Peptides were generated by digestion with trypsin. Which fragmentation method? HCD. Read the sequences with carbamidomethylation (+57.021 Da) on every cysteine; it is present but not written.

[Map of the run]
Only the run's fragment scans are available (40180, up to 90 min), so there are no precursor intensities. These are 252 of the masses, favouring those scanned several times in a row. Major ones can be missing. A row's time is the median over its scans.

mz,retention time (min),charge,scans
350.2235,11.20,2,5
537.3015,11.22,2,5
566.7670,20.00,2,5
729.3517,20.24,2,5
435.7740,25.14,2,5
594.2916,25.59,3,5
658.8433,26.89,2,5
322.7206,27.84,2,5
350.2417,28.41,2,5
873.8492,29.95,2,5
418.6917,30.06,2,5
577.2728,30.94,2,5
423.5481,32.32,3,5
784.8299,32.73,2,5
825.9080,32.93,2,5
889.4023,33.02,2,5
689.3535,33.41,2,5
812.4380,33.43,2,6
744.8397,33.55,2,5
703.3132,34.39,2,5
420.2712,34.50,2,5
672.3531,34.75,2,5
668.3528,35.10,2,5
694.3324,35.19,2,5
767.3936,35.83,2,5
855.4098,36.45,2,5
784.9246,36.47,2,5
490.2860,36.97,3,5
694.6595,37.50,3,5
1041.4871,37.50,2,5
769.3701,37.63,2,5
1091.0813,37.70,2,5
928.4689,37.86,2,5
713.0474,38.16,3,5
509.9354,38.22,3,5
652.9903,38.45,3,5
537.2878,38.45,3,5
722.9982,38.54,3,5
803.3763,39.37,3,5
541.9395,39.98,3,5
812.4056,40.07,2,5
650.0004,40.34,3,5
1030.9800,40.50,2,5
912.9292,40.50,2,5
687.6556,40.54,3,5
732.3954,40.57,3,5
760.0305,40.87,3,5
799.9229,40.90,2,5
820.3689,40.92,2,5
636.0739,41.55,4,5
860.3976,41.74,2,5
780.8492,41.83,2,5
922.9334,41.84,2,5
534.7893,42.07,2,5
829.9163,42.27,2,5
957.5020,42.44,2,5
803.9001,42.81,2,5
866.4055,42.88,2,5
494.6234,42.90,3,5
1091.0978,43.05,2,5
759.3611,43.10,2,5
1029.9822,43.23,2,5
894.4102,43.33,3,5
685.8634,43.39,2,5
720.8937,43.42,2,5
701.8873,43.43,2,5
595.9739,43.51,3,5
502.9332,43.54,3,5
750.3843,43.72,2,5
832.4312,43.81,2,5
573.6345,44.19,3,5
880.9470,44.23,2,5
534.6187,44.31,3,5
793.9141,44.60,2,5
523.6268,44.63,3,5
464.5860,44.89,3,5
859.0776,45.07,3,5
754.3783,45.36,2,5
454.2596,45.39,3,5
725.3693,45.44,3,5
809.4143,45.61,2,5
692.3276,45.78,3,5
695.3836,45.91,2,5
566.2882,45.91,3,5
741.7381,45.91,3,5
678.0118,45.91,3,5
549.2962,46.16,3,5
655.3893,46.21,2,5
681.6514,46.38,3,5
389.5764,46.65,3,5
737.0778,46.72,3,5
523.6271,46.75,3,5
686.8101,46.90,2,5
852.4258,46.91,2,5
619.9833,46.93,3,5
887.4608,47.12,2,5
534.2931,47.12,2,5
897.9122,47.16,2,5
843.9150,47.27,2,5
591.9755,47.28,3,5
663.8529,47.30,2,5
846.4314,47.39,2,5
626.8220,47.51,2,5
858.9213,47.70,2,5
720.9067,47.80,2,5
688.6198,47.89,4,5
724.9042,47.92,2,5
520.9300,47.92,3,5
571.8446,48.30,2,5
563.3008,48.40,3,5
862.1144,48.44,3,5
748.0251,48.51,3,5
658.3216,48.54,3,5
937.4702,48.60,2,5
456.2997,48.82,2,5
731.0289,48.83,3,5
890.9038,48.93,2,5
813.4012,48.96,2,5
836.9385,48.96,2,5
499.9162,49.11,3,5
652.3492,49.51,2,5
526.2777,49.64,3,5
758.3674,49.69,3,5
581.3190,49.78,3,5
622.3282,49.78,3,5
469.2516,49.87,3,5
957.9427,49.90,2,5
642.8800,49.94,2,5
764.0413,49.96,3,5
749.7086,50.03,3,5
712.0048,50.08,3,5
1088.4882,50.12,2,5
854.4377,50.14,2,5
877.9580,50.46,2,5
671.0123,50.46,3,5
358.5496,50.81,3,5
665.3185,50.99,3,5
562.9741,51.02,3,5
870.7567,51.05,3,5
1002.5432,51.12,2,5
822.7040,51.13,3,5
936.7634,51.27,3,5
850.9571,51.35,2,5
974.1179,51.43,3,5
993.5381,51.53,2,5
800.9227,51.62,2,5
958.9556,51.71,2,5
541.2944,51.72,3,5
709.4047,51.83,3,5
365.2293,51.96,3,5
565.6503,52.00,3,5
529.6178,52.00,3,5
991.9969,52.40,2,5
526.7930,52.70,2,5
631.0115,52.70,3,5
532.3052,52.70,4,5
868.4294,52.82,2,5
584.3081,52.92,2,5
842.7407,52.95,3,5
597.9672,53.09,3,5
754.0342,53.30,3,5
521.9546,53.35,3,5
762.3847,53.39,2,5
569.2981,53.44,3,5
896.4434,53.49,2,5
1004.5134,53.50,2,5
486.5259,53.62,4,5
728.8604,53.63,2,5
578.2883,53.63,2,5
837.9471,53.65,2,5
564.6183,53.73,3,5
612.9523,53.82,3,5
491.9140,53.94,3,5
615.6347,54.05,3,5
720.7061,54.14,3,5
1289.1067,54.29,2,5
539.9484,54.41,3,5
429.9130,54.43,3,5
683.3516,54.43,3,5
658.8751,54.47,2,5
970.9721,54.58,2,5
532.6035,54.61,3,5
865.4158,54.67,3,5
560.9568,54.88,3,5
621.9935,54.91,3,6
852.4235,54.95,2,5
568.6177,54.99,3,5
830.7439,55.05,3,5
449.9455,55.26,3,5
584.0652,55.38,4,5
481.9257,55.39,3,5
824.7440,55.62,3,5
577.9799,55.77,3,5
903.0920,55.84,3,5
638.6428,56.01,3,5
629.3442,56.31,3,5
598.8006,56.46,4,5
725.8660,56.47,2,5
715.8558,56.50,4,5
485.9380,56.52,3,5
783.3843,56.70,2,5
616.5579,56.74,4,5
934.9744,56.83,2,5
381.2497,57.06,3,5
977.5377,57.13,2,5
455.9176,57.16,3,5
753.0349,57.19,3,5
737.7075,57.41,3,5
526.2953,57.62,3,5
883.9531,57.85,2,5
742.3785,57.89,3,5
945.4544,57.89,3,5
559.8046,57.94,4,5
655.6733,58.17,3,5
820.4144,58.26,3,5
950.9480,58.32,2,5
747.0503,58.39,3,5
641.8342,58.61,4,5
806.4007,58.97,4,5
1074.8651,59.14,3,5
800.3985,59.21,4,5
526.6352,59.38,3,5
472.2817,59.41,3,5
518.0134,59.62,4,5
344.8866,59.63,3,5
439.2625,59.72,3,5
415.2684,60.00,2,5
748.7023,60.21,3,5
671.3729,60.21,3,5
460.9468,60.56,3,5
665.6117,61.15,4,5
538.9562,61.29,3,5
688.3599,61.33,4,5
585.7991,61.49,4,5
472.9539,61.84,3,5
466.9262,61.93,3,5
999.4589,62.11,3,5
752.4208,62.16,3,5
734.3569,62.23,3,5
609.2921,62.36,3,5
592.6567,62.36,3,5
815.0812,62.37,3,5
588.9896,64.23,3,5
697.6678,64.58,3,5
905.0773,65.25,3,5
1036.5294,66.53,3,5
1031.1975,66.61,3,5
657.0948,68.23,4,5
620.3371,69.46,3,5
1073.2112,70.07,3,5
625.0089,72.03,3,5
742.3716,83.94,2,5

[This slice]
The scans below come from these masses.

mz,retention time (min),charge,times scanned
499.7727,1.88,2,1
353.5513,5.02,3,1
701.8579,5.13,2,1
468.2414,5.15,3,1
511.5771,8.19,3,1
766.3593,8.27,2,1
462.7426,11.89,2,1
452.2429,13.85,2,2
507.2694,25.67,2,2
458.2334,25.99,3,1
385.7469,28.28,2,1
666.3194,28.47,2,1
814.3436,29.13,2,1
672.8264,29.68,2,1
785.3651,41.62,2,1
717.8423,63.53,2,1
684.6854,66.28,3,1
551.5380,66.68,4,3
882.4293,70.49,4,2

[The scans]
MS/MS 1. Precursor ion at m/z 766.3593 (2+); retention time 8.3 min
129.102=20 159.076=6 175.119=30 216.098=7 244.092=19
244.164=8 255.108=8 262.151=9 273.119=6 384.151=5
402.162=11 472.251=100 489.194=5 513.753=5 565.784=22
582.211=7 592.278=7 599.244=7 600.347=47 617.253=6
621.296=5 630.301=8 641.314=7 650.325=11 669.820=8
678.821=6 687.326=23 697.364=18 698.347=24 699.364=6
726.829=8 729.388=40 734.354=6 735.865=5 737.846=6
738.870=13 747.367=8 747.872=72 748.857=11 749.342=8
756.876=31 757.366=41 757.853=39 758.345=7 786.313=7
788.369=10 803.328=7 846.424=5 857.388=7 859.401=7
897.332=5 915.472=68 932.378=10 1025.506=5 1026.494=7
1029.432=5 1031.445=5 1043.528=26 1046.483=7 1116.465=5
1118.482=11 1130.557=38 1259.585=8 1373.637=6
Likeliest peptide: GTNESQWEKPAER [99%]
Assignments:
| m/z | ion |
|---|---|
| 472.251 | y4 |
| 915.472 | y7 |
| 600.347 | y5 |
| 757.366 | parent-H2O(2+) |
| 729.388 | y6 |
| 757.853 | parent-NH3(2+) |
| 1130.557 | y9 |
| 175.119 | y1 |
| 1043.528 | y8 |
| 687.326 | y11(2+) |
| 565.784 | y9(2+) |
| 244.092 | internal NE |
| 402.162 | b4 |
| 932.378 | b8 |
| 630.301 | y10(2+) |
| 1259.585 | y10 |
| 255.108 | b3-H2O |
| 1026.494 | y8-NH3 |
| 786.313 | b7-NH3 |
| 803.328 | b7 |
| 216.098 | internal TN |
| 599.244 | b6-H2O |
| 678.821 | y11-NH3(2+) |
| 1373.637 | y11 |
| 617.253 | b6 |
| 273.119 | b3 |
| 159.076 | b2 |
| 737.846 | y12(2+) |
| 489.194 | b5 |
| 384.151 | b4-H2O |
| 621.296 | y10-H2O(2+) |
| 513.753 | y8-NH3(2+) |
| 1025.506 | y8-H2O |

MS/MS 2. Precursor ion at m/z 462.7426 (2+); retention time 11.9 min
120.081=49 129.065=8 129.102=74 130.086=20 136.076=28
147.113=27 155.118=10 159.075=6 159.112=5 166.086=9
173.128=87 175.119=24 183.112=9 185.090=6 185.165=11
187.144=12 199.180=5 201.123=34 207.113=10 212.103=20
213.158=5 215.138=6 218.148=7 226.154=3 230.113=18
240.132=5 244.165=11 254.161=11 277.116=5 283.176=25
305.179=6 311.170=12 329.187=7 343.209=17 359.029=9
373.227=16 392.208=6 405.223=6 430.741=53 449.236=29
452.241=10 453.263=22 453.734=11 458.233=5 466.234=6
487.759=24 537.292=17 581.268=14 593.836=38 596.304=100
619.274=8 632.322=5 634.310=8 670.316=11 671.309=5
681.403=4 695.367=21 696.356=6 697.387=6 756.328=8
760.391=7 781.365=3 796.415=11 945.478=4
Likeliest peptide: GATVFGSSAK [99%]
Assignments:
| m/z | ion |
|---|---|
| 596.304 | y6 |
| 129.102 | y1-H2O |
| 120.081 | imm. F |
| 201.123 | y2-NH3 |
| 449.236 | y5 |
| 147.113 | y1 |
| 695.367 | y7 |
| 130.086 | y1-NH3 |
| 212.103 | b3-H2O |
| 230.113 | b3 |
| 311.170 | b4-H2O |
| 796.415 | y8 |
| 453.734 | parent-H2O(2+) |
| 129.065 | b2 |
| 329.187 | b4 |
| 218.148 | y2 |
| 392.208 | y4 |
| 305.179 | y3 |
| 458.233 | b5-H2O |

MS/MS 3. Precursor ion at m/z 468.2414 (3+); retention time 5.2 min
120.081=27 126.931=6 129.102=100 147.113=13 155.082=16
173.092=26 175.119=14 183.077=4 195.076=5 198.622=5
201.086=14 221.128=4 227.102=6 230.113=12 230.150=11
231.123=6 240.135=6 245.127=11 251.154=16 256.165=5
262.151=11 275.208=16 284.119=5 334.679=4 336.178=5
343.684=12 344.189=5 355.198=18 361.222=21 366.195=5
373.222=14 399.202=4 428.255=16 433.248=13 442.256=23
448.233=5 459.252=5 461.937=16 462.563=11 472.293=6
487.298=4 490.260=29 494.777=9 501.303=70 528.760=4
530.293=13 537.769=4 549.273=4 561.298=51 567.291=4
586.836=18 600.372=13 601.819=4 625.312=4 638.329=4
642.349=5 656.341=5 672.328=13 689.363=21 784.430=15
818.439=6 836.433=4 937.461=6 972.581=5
Likeliest peptide: AEKHTFQAEVSR [99%]
Assignments:
| m/z | ion |
|---|---|
| 561.298 | y5 |
| 490.260 | y4 |
| 120.081 | imm. F |
| 173.092 | a2 |
| 689.363 | y6 |
| 361.222 | y3 |
| 201.086 | b2 |
| 175.119 | y1 |
| 672.328 | y6-NH3 |
| 462.563 | parent-NH3(3+) |
| 262.151 | y2 |
| 245.127 | y2-NH3 |
| 937.461 | y8 |
| 448.233 | b4-H2O |
| 336.178 | y6-H2O(2+) |
| 344.189 | y3-NH3 |
| 528.760 | y9-H2O(2+) |
| 601.819 | y10(2+) |
| 836.433 | y7 |
| 183.077 | b2-H2O |
| 567.291 | b5 |
| 537.769 | y9(2+) |
| 549.273 | b5-H2O |

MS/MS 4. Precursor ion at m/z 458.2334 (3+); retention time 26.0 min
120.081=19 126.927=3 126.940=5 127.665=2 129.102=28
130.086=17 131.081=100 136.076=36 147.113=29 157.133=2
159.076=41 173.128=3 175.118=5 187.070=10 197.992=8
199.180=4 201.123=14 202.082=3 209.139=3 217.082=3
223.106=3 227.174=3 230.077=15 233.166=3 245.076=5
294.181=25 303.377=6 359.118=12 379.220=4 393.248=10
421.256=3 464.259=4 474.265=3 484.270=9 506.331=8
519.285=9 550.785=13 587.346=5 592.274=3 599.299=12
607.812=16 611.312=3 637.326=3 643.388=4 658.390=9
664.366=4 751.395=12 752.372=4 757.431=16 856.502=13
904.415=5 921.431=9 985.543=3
Likeliest peptide: SANDEVNHLVFK [99%]
Assignments:
| m/z | ion |
|---|---|
| 131.081 | a2 |
| 159.076 | b2 |
| 147.113 | y1 |
| 129.102 | y1-H2O |
| 294.181 | y2 |
| 120.081 | imm. F |
| 130.086 | y1-NH3 |
| 757.431 | y6 |
| 607.812 | y10(2+) |
| 230.077 | internal ND |
| 550.785 | y9(2+) |
| 856.502 | y7 |
| 359.118 | internal NDE |
| 599.299 | y10-NH3(2+) |
| 393.248 | y3 |
| 484.270 | y8-H2O(2+) |
| 506.331 | y4 |
| 245.076 | internal DE |
| 643.388 | y5 |
| 464.259 | internal VNHL |
| 379.220 | y6(2+) |
| 985.543 | y8 |
| 217.082 | internal DE-CO |
| 202.082 | internal ND-CO |

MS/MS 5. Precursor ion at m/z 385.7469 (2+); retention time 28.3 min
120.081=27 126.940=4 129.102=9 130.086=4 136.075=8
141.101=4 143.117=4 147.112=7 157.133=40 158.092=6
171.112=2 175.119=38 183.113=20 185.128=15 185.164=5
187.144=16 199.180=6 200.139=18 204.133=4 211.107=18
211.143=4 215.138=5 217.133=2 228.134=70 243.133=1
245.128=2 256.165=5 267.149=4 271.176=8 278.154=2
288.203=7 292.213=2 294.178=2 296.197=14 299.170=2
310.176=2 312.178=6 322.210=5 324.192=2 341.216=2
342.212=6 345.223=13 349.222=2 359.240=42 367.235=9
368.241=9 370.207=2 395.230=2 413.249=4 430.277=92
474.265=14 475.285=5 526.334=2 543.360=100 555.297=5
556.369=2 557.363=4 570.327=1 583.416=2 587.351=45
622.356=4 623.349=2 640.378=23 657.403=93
Likeliest peptide: INIAALR [98%]
Assignments:
| m/z | ion |
|---|---|
| 543.360 | y5 |
| 657.403 | y6 |
| 430.277 | y4 |
| 228.134 | b2 |
| 359.240 | y3 |
| 157.133 | internal IA-CO |
| 175.119 | y1 |
| 640.378 | y6-NH3 |
| 200.139 | a2 |
| 211.107 | b2-NH3 |
| 185.128 | internal IA |
| 271.176 | y2-NH3 |
| 288.203 | y2 |
| 342.212 | y3-NH3 |
| 158.092 | y1-NH3 |
| 256.165 | internal IAA |
| 413.249 | y4-NH3 |
| 526.334 | y5-NH3 |
| 370.207 | internal NIAA |
| 299.170 | internal NIA |
| 324.192 | b3-NH3 |
| 341.216 | b3 |
| 395.230 | b4-NH3 |

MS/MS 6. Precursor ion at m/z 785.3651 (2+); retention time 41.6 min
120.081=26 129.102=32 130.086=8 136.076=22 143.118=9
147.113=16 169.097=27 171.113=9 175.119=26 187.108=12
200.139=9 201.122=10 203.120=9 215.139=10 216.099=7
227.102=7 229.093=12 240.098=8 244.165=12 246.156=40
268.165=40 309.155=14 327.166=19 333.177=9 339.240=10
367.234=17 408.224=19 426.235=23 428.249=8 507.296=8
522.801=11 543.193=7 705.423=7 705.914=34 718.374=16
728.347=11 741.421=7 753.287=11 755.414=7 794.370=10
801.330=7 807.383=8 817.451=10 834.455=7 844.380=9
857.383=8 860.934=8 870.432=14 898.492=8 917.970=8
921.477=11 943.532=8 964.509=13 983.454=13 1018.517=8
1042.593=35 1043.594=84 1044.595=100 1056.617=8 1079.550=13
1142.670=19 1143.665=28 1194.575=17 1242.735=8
Likeliest peptide: NNFDGTSGFELVNR [75%]
Assignments:
| m/z | ion |
|---|---|
| 120.081 | imm. F |
| 175.119 | y1 |
| 1194.575 | y11 |
| 1079.550 | y10 |
| 229.093 | b2 |
| 921.477 | y8 |
| 728.347 | y13(2+) |
| 834.455 | y7 |

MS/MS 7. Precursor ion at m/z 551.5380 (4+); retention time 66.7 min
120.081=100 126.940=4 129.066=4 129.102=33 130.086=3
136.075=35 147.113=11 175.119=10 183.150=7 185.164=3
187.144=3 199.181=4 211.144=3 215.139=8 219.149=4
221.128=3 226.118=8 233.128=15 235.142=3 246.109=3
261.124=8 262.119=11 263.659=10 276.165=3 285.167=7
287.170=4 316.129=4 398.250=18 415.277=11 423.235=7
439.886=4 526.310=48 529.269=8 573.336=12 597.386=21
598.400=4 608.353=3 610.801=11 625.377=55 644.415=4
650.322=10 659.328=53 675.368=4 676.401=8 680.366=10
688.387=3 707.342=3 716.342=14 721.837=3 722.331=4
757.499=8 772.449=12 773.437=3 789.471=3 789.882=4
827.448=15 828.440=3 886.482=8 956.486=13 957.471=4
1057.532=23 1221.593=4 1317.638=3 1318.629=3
Likeliest peptide: RQLQVFNPYTEFKEFTR [99%]
Assignments:
| m/z | ion |
|---|---|
| 120.081 | imm. F |
| 625.377 | b5 |
| 659.328 | y10(2+) |
| 526.310 | b4 |
| 136.075 | imm. Y |
| 1057.532 | y8 |
| 597.386 | a5 |
| 398.250 | b3 |
| 827.448 | y6 |
| 233.128 | internal PY-CO |
| 716.342 | y11(2+) |
| 956.486 | y7 |
| 772.449 | b6 |
| 262.119 | internal FN |
| 610.801 | y9(2+) |
| 680.366 | y5 |
| 650.322 | y10-H2O(2+) |
| 263.659 | b4(2+) |
| 175.119 | y1 |
| 261.124 | internal PY |
| 529.269 | y8(2+) |
| 886.482 | b7 |
| 423.235 | y3 |
| 285.167 | b2 |
| 789.882 | y12(2+) |
| 439.886 | y10(3+) |
| 276.165 | y2 |
| 608.353 | b5-NH3 |
| 1317.638 | y10 |
| 707.342 | y11-H2O(2+) |

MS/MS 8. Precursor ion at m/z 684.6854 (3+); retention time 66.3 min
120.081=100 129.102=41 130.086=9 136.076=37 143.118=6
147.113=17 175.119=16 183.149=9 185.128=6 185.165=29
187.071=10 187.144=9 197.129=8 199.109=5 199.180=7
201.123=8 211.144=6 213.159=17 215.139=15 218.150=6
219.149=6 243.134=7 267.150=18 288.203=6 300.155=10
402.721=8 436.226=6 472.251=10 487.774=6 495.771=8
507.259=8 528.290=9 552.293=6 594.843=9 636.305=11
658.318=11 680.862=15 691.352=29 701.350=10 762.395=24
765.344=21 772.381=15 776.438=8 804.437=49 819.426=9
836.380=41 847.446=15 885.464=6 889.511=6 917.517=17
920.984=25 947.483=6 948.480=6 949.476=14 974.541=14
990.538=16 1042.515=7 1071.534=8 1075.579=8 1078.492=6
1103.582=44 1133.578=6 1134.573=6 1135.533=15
Likeliest peptide: RVGSGAYLLGEIAEEAM(+15.99)AAK [99%]
Assignments:
| m/z | ion |
|---|---|
| 120.081 | b2-NH3(2+) |
| 804.437 | b8 |
| 1103.582 | b11 |
| 836.380 | y8 |
| 129.102 | y1-H2O |
| 136.076 | imm. Y |
| 691.352 | b7 |
| 765.344 | y7 |
| 147.113 | y1 |
| 917.517 | b9 |
| 772.381 | y8-CH4SO |
| 1135.533 | y11 |
| 215.139 | internal EI-CO |
| 949.476 | y9 |
| 974.541 | b10 |
| 636.305 | y6 |
| 187.071 | internal GE |
| 701.350 | y7-CH4SO |
| 300.155 | internal LGE |
| 130.086 | y1-NH3 |
| 528.290 | b6 |
| 776.438 | a8 |
| 1071.534 | y11-CH4SO |
| 402.721 | b8(2+) |
| 507.259 | y5 |
| 201.123 | y2-NH3 |
| 243.134 | internal EI |
| 552.293 | b11(2+) |
| 885.464 | y9-CH4SO |
| 948.480 | y19(2+) |
| 487.774 | b10(2+) |
| 218.150 | y2 |
| 436.226 | y4 |
| 185.128 | internal IA |

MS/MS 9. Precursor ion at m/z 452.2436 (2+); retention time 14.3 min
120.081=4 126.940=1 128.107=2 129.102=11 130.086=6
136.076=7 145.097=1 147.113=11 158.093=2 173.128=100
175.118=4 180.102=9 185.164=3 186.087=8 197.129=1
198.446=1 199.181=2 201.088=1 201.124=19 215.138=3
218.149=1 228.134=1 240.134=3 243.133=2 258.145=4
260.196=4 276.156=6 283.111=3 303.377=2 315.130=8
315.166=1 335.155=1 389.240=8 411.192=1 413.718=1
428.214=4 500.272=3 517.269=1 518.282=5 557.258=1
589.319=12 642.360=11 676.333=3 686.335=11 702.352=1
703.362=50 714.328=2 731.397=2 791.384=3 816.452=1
Likeliest peptide: SLNAELEK [99%]
Assignments:
| m/z | ion |
|---|---|
| 173.128 | a2 |
| 703.362 | y6 |
| 201.124 | b2 |
| 589.319 | y5 |
| 129.102 | y1-H2O |
| 686.335 | y6-NH3 |
| 147.113 | y1 |
| 389.240 | y3 |
| 315.130 | internal NAE |
| 186.087 | internal NA |
| 276.156 | y2 |
| 130.086 | y1-NH3 |
| 518.282 | y4 |
| 428.214 | internal LNAE |
| 258.145 | y2-H2O |
| 215.138 | internal EL-CO |
| 500.272 | y4-H2O |
| 158.093 | internal NA-CO |
| 243.133 | internal EL |
| 816.452 | y7 |
| 315.166 | b3 |
| 201.088 | internal AE |
| 228.134 | internal LN |

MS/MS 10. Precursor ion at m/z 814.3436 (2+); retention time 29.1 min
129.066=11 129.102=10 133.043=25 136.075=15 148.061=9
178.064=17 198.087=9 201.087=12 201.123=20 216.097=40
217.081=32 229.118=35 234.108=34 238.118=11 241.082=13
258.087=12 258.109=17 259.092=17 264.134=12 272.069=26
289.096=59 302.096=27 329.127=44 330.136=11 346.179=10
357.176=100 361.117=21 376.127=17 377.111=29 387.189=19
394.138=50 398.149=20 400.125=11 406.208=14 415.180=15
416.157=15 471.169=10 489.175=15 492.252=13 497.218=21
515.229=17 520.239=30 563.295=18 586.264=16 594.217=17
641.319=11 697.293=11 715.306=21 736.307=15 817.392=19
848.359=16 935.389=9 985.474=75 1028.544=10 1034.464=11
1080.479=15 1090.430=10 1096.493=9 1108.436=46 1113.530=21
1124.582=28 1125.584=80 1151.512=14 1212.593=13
Likeliest peptide: VEQYPCASVAECQS [99%]
Assignments:
| m/z | ion |
|---|---|
| 357.176 | b3 |
| 394.138 | y3 |
| 1108.436 | y10 |
| 329.127 | internal PCA |
| 216.097 | y2-H2O |
| 229.118 | b2 |
| 234.108 | y2 |
| 217.081 | y2-NH3 |
| 520.239 | b4 |
| 377.111 | y3-NH3 |
| 133.043 | imm. C(cam) |
| 361.117 | internal AEC |
| 201.123 | a2 |
| 387.189 | internal SVAE |
| 515.229 | internal PCASV |
| 376.127 | y3-H2O |
| 594.217 | y5 |
| 586.264 | internal PCASVA |
| 848.359 | b7 |
| 136.075 | imm. Y |
| 416.157 | internal PCAS |
| 489.175 | internal AECQ |
| 1034.464 | b9 |
| 1090.430 | y10-H2O |
| 935.389 | b8 |

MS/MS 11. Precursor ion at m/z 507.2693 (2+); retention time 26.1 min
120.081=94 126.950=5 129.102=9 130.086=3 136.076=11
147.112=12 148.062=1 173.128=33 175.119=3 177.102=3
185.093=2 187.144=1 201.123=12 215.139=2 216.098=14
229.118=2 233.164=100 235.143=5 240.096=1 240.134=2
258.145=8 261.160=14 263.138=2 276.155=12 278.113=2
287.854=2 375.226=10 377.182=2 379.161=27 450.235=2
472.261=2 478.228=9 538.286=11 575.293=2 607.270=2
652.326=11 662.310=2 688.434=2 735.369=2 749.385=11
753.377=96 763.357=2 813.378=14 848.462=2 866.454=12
Likeliest peptide: FITNYVEK [99%]
Assignments:
| m/z | ion |
|---|---|
| 233.164 | a2 |
| 753.377 | y6 |
| 120.081 | imm. F |
| 379.161 | internal TNY |
| 216.098 | internal TN |
| 261.160 | b2 |
| 201.123 | internal VE-CO |
| 866.454 | y7 |
| 147.112 | y1 |
| 276.155 | y2 |
| 136.076 | imm. Y |
| 538.286 | y4 |
| 652.326 | y5 |
| 375.226 | y3 |
| 129.102 | y1-H2O |
| 478.228 | internal TNYV |
| 258.145 | y2-H2O |
| 235.143 | internal YV-CO |
| 130.086 | y1-NH3 |
| 215.139 | internal IT |
| 278.113 | internal NY |
| 848.462 | y7-H2O |
| 377.182 | internal NYV |
| 735.369 | y6-H2O |
| 263.138 | internal YV |
| 229.118 | internal VE |
| 187.144 | internal IT-CO |

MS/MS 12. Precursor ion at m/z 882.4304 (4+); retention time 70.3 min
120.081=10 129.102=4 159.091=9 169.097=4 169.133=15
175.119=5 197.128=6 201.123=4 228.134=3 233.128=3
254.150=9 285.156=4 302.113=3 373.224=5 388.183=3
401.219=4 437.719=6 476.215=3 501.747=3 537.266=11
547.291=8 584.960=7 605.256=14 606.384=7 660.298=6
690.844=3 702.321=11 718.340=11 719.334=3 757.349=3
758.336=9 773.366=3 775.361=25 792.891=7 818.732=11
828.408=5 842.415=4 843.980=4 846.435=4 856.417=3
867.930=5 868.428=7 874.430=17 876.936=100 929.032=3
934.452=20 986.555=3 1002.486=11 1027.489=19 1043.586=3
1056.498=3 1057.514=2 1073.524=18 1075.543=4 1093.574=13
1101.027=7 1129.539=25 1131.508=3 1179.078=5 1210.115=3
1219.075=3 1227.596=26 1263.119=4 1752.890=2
Likeliest peptide: AFE(+14.02)NELGVQAPVGFWDPAGFTADGSVEDFKRR [55%]; else AFENE(+14.02)LGVQAPVGFWDPAGFTADGSVEDFKRR [5%]
These differ only in where the modification sits.
Assignments (top candidate):
| m/z | ion |
|---|---|
| 876.936 | y16(2+) |
| 1227.596 | y22(2+) |
| 775.361 | b7 |
| 1129.539 | y20(2+) |
| 934.452 | y17(2+) |
| 1027.489 | y18(2+) |
| 1073.524 | b10 |
| 874.430 | b8 |
| 169.133 | internal PV-CO |
| 605.256 | b5 |
| 1093.574 | y9 |
| 702.321 | internal PVGFWD |
| 818.732 | y22(3+) |
| 718.340 | b6 |
| 1002.486 | b9 |
| 120.081 | imm. F |
| 758.336 | b7-NH3 |
| 254.150 | internal PVG |
| 159.091 | imm. W |
| 547.291 | y9(2+) |
| 1101.027 | y19(2+) |
| 606.384 | y4 |
| 584.960 | y16(3+) |
| 792.891 | y14(2+) |
| 868.428 | y16-NH3(2+) |
| 197.128 | internal PV |
| 175.119 | y1 |
| 867.930 | y16-H2O(2+) |
| 828.408 | y15(2+) |
| 1179.078 | y21(2+) |
| 1263.119 | y23(2+) |
| 846.435 | a8 |
| 285.156 | internal GVQ |
| 401.219 | internal PVGF |
| 169.097 | internal AP |
| 842.415 | y23(3+) |
| 690.844 | y12(2+) |
| 757.349 | b7-H2O |
| 1056.498 | b10-NH3 |
| 228.134 | internal VQ |
| 476.215 | b4 |
| 302.113 | internal WD |
| 856.417 | b8-H2O |
| 1219.075 | y22-NH3(2+) |

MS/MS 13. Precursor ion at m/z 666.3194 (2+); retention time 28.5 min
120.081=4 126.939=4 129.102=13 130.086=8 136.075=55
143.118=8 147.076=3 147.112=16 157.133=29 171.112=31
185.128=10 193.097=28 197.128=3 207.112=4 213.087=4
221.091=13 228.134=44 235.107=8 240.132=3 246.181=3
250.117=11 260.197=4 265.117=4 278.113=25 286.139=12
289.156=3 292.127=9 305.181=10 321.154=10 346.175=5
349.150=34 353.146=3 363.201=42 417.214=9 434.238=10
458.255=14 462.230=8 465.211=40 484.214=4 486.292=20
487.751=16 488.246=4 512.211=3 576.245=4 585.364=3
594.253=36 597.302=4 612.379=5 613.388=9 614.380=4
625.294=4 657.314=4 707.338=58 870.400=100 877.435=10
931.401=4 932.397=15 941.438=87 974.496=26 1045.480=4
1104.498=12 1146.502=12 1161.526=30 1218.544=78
Likeliest peptide: IGGYAYLECSAK [99%]
Assignments:
| m/z | ion |
|---|---|
| 870.400 | y7 |
| 941.438 | y8 |
| 1218.544 | y11 |
| 707.338 | y6 |
| 136.075 | imm. Y |
| 228.134 | b3 |
| 465.211 | y4 |
| 594.253 | y5 |
| 349.150 | internal GGYA |
| 171.112 | b2 |
| 1161.526 | y10 |
| 193.097 | internal GY-CO |
| 278.113 | internal GGY |
| 147.112 | y1 |
| 129.102 | y1-H2O |
| 221.091 | internal GY |
| 1104.498 | y9 |
| 305.181 | y3 |
| 434.238 | a5 |
| 292.127 | internal GYA |
| 130.086 | y1-NH3 |
| 235.107 | internal YA |
| 462.230 | b5 |
| 143.118 | a2 |
| 576.245 | y5-H2O |
| 207.112 | internal YA-CO |
| 597.302 | a6 |
| 657.314 | parent-H2O(2+) |
| 625.294 | b6 |

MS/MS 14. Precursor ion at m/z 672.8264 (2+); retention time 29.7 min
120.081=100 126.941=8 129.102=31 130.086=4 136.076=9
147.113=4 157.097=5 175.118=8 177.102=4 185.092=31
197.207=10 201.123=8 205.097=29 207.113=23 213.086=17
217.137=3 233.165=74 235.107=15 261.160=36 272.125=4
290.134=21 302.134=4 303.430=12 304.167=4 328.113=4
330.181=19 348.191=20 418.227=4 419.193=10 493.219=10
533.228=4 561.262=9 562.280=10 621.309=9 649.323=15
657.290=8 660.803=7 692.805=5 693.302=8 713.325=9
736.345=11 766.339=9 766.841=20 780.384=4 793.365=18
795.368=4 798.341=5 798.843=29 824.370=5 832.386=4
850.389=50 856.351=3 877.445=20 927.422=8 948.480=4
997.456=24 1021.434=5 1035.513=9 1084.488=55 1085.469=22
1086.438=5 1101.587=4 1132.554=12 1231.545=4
Likeliest peptide: LFSFGGSSGSKPSS [99%]
Assignments:
| m/z | ion |
|---|---|
| 120.081 | imm. F |
| 233.165 | a2 |
| 1084.488 | y12 |
| 850.389 | y10 |
| 261.160 | b2 |
| 185.092 | internal PS |
| 205.097 | internal FG |
| 997.456 | y11 |
| 207.113 | internal FS-CO |
| 290.134 | y3 |
| 348.191 | b3 |
| 330.181 | b3-H2O |
| 793.365 | y9 |
| 235.107 | internal FS |
| 649.323 | y7 |
| 736.345 | y8 |
| 562.280 | y6 |
| 927.422 | b10 |
| 157.097 | internal PS-CO |
| 418.227 | y4 |
| 177.102 | internal FG-CO |
| 1231.545 | y13 |
| 272.125 | y3-H2O |
| 832.386 | y10-H2O |

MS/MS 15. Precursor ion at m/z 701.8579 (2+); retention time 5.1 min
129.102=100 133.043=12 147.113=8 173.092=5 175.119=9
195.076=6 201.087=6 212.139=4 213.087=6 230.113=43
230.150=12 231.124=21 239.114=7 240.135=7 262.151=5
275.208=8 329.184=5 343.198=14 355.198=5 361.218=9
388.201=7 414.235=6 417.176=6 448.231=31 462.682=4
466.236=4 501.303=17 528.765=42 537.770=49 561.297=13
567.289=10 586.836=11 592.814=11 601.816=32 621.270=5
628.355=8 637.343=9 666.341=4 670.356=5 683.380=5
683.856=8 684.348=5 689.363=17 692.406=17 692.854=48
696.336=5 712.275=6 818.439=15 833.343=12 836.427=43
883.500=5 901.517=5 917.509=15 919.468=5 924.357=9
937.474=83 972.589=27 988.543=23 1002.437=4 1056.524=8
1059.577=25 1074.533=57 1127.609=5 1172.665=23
The same neutral mass as scan 3, in a different charge state and at about the same time. Recurring here: that scan's y2, y3, y5, y6, y7, y8, y9(2+) and y10(2+).
Likeliest peptide: AEKHTFQAEVSR [99%]
Assignments:
| m/z | ion |
|---|---|
| 937.474 | y8 |
| 1074.533 | y9 |
| 537.770 | y9(2+) |
| 692.854 | parent-H2O(2+) |
| 836.427 | y7 |
| 528.765 | y9-H2O(2+) |
| 601.816 | y10(2+) |
| 448.231 | b4-H2O |
| 689.363 | y6 |
| 561.297 | y5 |
| 592.814 | y10-H2O(2+) |
| 567.289 | b5 |
| 175.119 | y1 |
| 361.218 | y3 |
| 1056.524 | y9-H2O |
| 239.114 | internal HT |
| 201.087 | b2 |
| 696.336 | b6-H2O |
| 262.151 | y2 |
| 173.092 | a2 |
| 919.468 | y8-H2O |
| 329.184 | b3 |
| 466.236 | b4 |
| 666.341 | y11(2+) |

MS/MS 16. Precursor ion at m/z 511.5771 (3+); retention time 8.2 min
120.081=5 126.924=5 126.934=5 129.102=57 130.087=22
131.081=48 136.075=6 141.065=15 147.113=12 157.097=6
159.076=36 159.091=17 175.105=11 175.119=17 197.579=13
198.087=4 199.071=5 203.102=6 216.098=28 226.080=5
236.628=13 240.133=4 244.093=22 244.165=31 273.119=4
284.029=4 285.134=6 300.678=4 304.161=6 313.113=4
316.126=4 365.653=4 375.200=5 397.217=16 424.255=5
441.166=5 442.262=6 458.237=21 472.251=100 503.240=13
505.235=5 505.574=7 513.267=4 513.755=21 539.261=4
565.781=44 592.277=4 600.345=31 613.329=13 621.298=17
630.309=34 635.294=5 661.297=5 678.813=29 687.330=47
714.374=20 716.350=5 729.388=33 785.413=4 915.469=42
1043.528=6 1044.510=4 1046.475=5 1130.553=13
Likeliest peptide: GTNESQWEKPAER picked at isotope +1 [99%]
Assignments:
| m/z | ion |
|---|---|
| 472.251 | y4 |
| 131.081 | a2 |
| 687.330 | y11(2+) |
| 565.781 | y9(2+) |
| 915.469 | y7 |
| 159.076 | b2 |
| 630.309 | y10(2+) |
| 729.388 | y6 |
| 600.345 | y5 |
| 678.813 | y11-NH3(2+) |
| 216.098 | internal TN |
| 244.093 | internal NE |
| 513.755 | y8-NH3(2+) |
| 458.237 | y7(2+) |
| 159.091 | imm. W |
| 175.119 | y1 |
| 621.298 | y10-H2O(2+) |
| 141.065 | b2-H2O |
| 236.628 | y4(2+) |
| 1130.553 | y9 |
| 505.574 | parent-NH3(3+) |
| 1043.528 | y8 |
| 304.161 | y2 |
| 505.235 | parent-H2O(3+) |
| 226.080 | internal NE-H2O |
| 375.200 | y3 |
| 300.678 | y5(2+) |
| 316.126 | internal WE |
| 198.087 | internal TN-H2O |
| 513.267 | y8-H2O(2+) |
| 273.119 | b3 |

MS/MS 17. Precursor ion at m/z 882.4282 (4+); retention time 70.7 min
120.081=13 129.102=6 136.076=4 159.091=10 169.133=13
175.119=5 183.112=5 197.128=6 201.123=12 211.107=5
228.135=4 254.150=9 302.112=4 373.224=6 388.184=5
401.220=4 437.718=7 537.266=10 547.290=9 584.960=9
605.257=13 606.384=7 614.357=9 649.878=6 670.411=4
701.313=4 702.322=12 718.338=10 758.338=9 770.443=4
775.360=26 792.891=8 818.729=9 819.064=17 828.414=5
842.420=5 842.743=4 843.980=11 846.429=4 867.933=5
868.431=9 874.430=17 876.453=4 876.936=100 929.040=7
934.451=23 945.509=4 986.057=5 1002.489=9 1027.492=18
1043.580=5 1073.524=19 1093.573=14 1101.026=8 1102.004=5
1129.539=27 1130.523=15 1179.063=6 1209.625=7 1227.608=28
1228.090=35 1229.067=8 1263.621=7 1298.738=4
Likeliest peptide: AFE(+14.02)NELGVQAPVGFWDPAGFTADGSVEDFKRR [45%]; else AFENE(+14.02)LGVQAPVGFWDPAGFTADGSVEDFKRR [45%]
These differ only in where the modification sits.
Assignments (top candidate):
| m/z | ion |
|---|---|
| 876.936 | y16(2+) |
| 1227.608 | y22(2+) |
| 1129.539 | y20(2+) |
| 775.360 | b7 |
| 934.451 | y17(2+) |
| 1073.524 | b10 |
| 1027.492 | y18(2+) |
| 819.064 | y22(3+) 13C |
| 874.430 | b8 |
| 1093.573 | y9 |
| 120.081 | imm. F |
| 605.257 | b5 |
| 169.133 | internal PV-CO |
| 702.322 | internal PVGFWD |
| 159.091 | imm. W |
| 718.338 | b6 |
| 584.960 | y16(3+) |
| 758.338 | b7-NH3 |
| 818.729 | y22(3+) |
| 547.290 | y9(2+) |
| 1002.489 | b9 |
| 254.150 | internal PVG |
| 868.431 | y16-NH3(2+) |
| 1101.026 | y19(2+) |
| 792.891 | y14(2+) |
| 606.384 | y4 |
| 197.128 | internal PV |
| 1179.063 | y21(2+) |
| 828.414 | y15(2+) |
| 842.420 | y23(3+) |
| 175.119 | y1 |
| 867.933 | y16-H2O(2+) |
| 302.112 | internal WD |
| 401.220 | internal PVGF |
| 228.135 | internal VQ |
| 701.313 | b6-NH3 |

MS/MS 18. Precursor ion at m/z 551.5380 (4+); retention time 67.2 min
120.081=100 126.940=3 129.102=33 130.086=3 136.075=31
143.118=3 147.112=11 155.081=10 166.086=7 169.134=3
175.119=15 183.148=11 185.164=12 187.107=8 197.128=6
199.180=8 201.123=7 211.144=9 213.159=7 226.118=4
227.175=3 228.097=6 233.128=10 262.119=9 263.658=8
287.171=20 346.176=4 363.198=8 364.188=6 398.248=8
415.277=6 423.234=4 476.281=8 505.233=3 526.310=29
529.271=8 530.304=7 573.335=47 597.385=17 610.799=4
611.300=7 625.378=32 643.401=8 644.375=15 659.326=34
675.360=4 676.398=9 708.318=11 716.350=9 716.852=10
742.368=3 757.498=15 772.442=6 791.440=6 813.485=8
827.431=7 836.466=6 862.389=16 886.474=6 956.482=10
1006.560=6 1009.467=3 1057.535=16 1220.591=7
Same precursor as scan 7 and at about the same time. Shared peaks include scan 7's y3, y6, y7, y8, y8(2+), y9(2+), y10(2+) and y11(2+).
Likeliest peptide: RQLQVFNPYTEFKEFTR [99%]
Assignments:
| m/z | ion |
|---|---|
| 120.081 | imm. F |
| 659.326 | y10(2+) |
| 625.378 | b5 |
| 136.075 | imm. Y |
| 526.310 | b4 |
| 597.385 | a5 |
| 1057.535 | y8 |
| 175.119 | y1 |
| 716.852 | y11(2+) 13C |
| 956.482 | y7 |
| 262.119 | internal FN |
| 716.350 | y11(2+) |
| 529.271 | y8(2+) |
| 263.658 | b4(2+) |
| 398.248 | b3 |
| 1220.591 | y9 |
| 827.431 | y6 |
| 772.442 | b6 |
| 886.474 | b7 |
| 610.799 | y9(2+) |
| 423.234 | y3 |

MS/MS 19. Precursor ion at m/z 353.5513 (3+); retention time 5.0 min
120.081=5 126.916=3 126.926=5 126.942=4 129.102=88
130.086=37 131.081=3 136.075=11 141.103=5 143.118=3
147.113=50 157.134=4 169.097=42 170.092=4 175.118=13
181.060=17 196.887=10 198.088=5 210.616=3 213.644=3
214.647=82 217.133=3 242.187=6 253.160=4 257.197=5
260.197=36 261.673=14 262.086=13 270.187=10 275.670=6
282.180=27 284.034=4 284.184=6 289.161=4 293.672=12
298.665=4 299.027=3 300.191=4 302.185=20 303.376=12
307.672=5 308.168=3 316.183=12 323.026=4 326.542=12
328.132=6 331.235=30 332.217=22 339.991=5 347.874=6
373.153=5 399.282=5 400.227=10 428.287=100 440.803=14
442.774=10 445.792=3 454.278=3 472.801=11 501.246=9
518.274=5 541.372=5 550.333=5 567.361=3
Likeliest peptide: NM(+15.99)KKLPALK [99%]
Assignments:
| m/z | ion |
|---|---|
| 428.287 | y4 |
| 129.102 | y1-H2O |
| 214.647 | y4(2+) |
| 147.113 | y1 |
| 169.097 | internal PA |
| 130.086 | y1-NH3 |
| 260.197 | y2 |
| 331.235 | y3 |
| 282.180 | internal LPA |
| 332.217 | parent-CH4SO(3+) |
| 440.803 | y8-CH4SO(2+) |
| 262.086 | b2 |
| 316.183 | b5(2+) |
| 472.801 | y8(2+) |
| 400.227 | b7(2+) |
| 501.246 | b4-NH3 |
| 347.874 | parent-NH3(3+) |
| 242.187 | y2-H2O |
| 518.274 | b4 |
| 541.372 | y5 |
| 307.672 | b5-NH3(2+) |
| 198.088 | b2-CH4SO |
| 373.153 | b3-NH3 |
| 141.103 | internal PA-CO |
| 399.282 | y7(2+) |
| 257.197 | internal KK |
| 567.361 | b5-CH4SO |
| 454.278 | b4-CH4SO |

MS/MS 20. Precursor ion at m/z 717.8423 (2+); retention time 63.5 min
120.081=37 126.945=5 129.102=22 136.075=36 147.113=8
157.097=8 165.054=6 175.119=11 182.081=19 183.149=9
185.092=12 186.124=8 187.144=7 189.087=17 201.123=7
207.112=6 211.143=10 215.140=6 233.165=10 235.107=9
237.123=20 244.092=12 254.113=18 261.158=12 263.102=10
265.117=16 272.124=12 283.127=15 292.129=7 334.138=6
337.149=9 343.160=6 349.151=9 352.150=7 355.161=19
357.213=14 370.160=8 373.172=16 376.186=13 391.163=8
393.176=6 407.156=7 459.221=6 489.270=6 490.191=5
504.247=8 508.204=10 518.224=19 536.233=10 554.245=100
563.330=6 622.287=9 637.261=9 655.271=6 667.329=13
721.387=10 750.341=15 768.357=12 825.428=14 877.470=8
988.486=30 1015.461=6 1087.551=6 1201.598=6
Likeliest peptide: TYQDFLIPSSTY [99%]
Assignments:
| m/z | ion |
|---|---|
| 554.245 | y5 |
| 120.081 | imm. F |
| 136.075 | imm. Y |
| 237.123 | a2 |
| 182.081 | y1 |
| 254.113 | internal PSS-H2O |
| 189.087 | internal ST |
| 373.172 | internal PSST |
| 265.117 | b2 |
| 283.127 | y2 |
| 750.341 | b6-H2O |
| 667.329 | y6 |
| 376.186 | internal DFL |
| 185.092 | internal PS |
| 768.357 | b6 |
| 244.092 | internal QD |
| 261.158 | internal FL |
| 272.124 | internal PSS |
| 508.204 | b4 |
| 211.143 | internal IP |
| 233.165 | internal FL-CO |
| 263.102 | internal DF |
| 536.233 | y5-H2O |
| 183.149 | internal IP-CO |
| 235.107 | internal DF-CO |
| 637.261 | b5-H2O |
| 370.160 | y3 |
| 157.097 | internal PS-CO |
| 504.247 | internal QDFL |
| 391.163 | internal QDF |
| 407.156 | internal YQD |
| 352.150 | y3-H2O |
| 292.129 | internal YQ |
| 655.271 | b5 |
| 393.176 | b3 |
| 489.270 | internal DFLI |
| 490.191 | b4-H2O |

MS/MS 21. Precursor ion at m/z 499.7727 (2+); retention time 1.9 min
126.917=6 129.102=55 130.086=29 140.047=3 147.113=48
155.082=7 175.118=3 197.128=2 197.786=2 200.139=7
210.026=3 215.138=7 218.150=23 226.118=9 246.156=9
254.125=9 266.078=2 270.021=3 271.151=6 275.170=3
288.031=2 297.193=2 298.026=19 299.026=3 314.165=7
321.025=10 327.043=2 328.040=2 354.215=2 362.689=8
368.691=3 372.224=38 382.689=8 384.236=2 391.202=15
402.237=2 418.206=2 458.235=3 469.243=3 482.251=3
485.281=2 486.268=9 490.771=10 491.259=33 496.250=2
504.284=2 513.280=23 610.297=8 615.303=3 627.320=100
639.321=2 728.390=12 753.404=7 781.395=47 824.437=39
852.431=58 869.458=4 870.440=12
Likeliest peptide: NRLENPGAK [99%]
Assignments:
| m/z | ion |
|---|---|
| 627.320 | b5 |
| 852.431 | b8 |
| 129.102 | y1-H2O |
| 147.113 | y1 |
| 781.395 | b7 |
| 824.437 | a8 |
| 372.224 | y4 |
| 491.259 | parent-NH3(2+) |
| 130.086 | y1-NH3 |
| 513.280 | b4 |
| 218.150 | y2 |
| 391.202 | b7(2+) |
| 728.390 | y7 |
| 490.771 | parent-H2O(2+) |
| 226.118 | internal PGA |
| 486.268 | y5 |
| 254.125 | b2-NH3 |
| 362.689 | b6(2+) |
| 610.297 | b5-NH3 |
| 382.689 | b7-NH3(2+) |
| 200.139 | y2-H2O |
| 155.082 | internal PG |
| 314.165 | b5(2+) |
| 753.404 | a7 |
| 271.151 | b2 |
| 469.243 | y5-NH3 |
| 275.170 | y3 |
| 418.206 | b8-NH3(2+) |
| 354.215 | y4-H2O |
| 496.250 | b4-NH3 |
| 485.281 | a4 |
| 384.236 | b3 |

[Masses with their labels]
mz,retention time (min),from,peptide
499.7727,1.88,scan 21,NRLENPGAK
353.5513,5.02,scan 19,NM(+15.99)KKLPALK
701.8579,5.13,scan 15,AEKHTFQAEVSR
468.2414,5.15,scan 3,AEKHTFQAEVSR
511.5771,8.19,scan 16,GTNESQWEKPAER picked at isotope +1
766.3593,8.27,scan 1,GTNESQWEKPAER
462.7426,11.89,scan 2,GATVFGSSAK
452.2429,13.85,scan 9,SLNAELEK
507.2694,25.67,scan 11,FITNYVEK
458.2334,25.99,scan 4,SANDEVNHLVFK
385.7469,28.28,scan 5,INIAALR
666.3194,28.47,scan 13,IGGYAYLECSAK
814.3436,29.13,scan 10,VEQYPCASVAECQS
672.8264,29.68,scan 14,LFSFGGSSGSKPSS
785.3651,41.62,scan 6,NNFDGTSGFELVNR (uncertain)
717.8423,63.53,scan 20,TYQDFLIPSSTY
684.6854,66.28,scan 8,RVGSGAYLLGEIAEEAM(+15.99)AAK
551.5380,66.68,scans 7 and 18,RQLQVFNPYTEFKEFTR
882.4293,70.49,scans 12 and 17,AFE(+14.02)NELGVQAPVGFWDPAGFTADGSVEDFKRR (uncertain)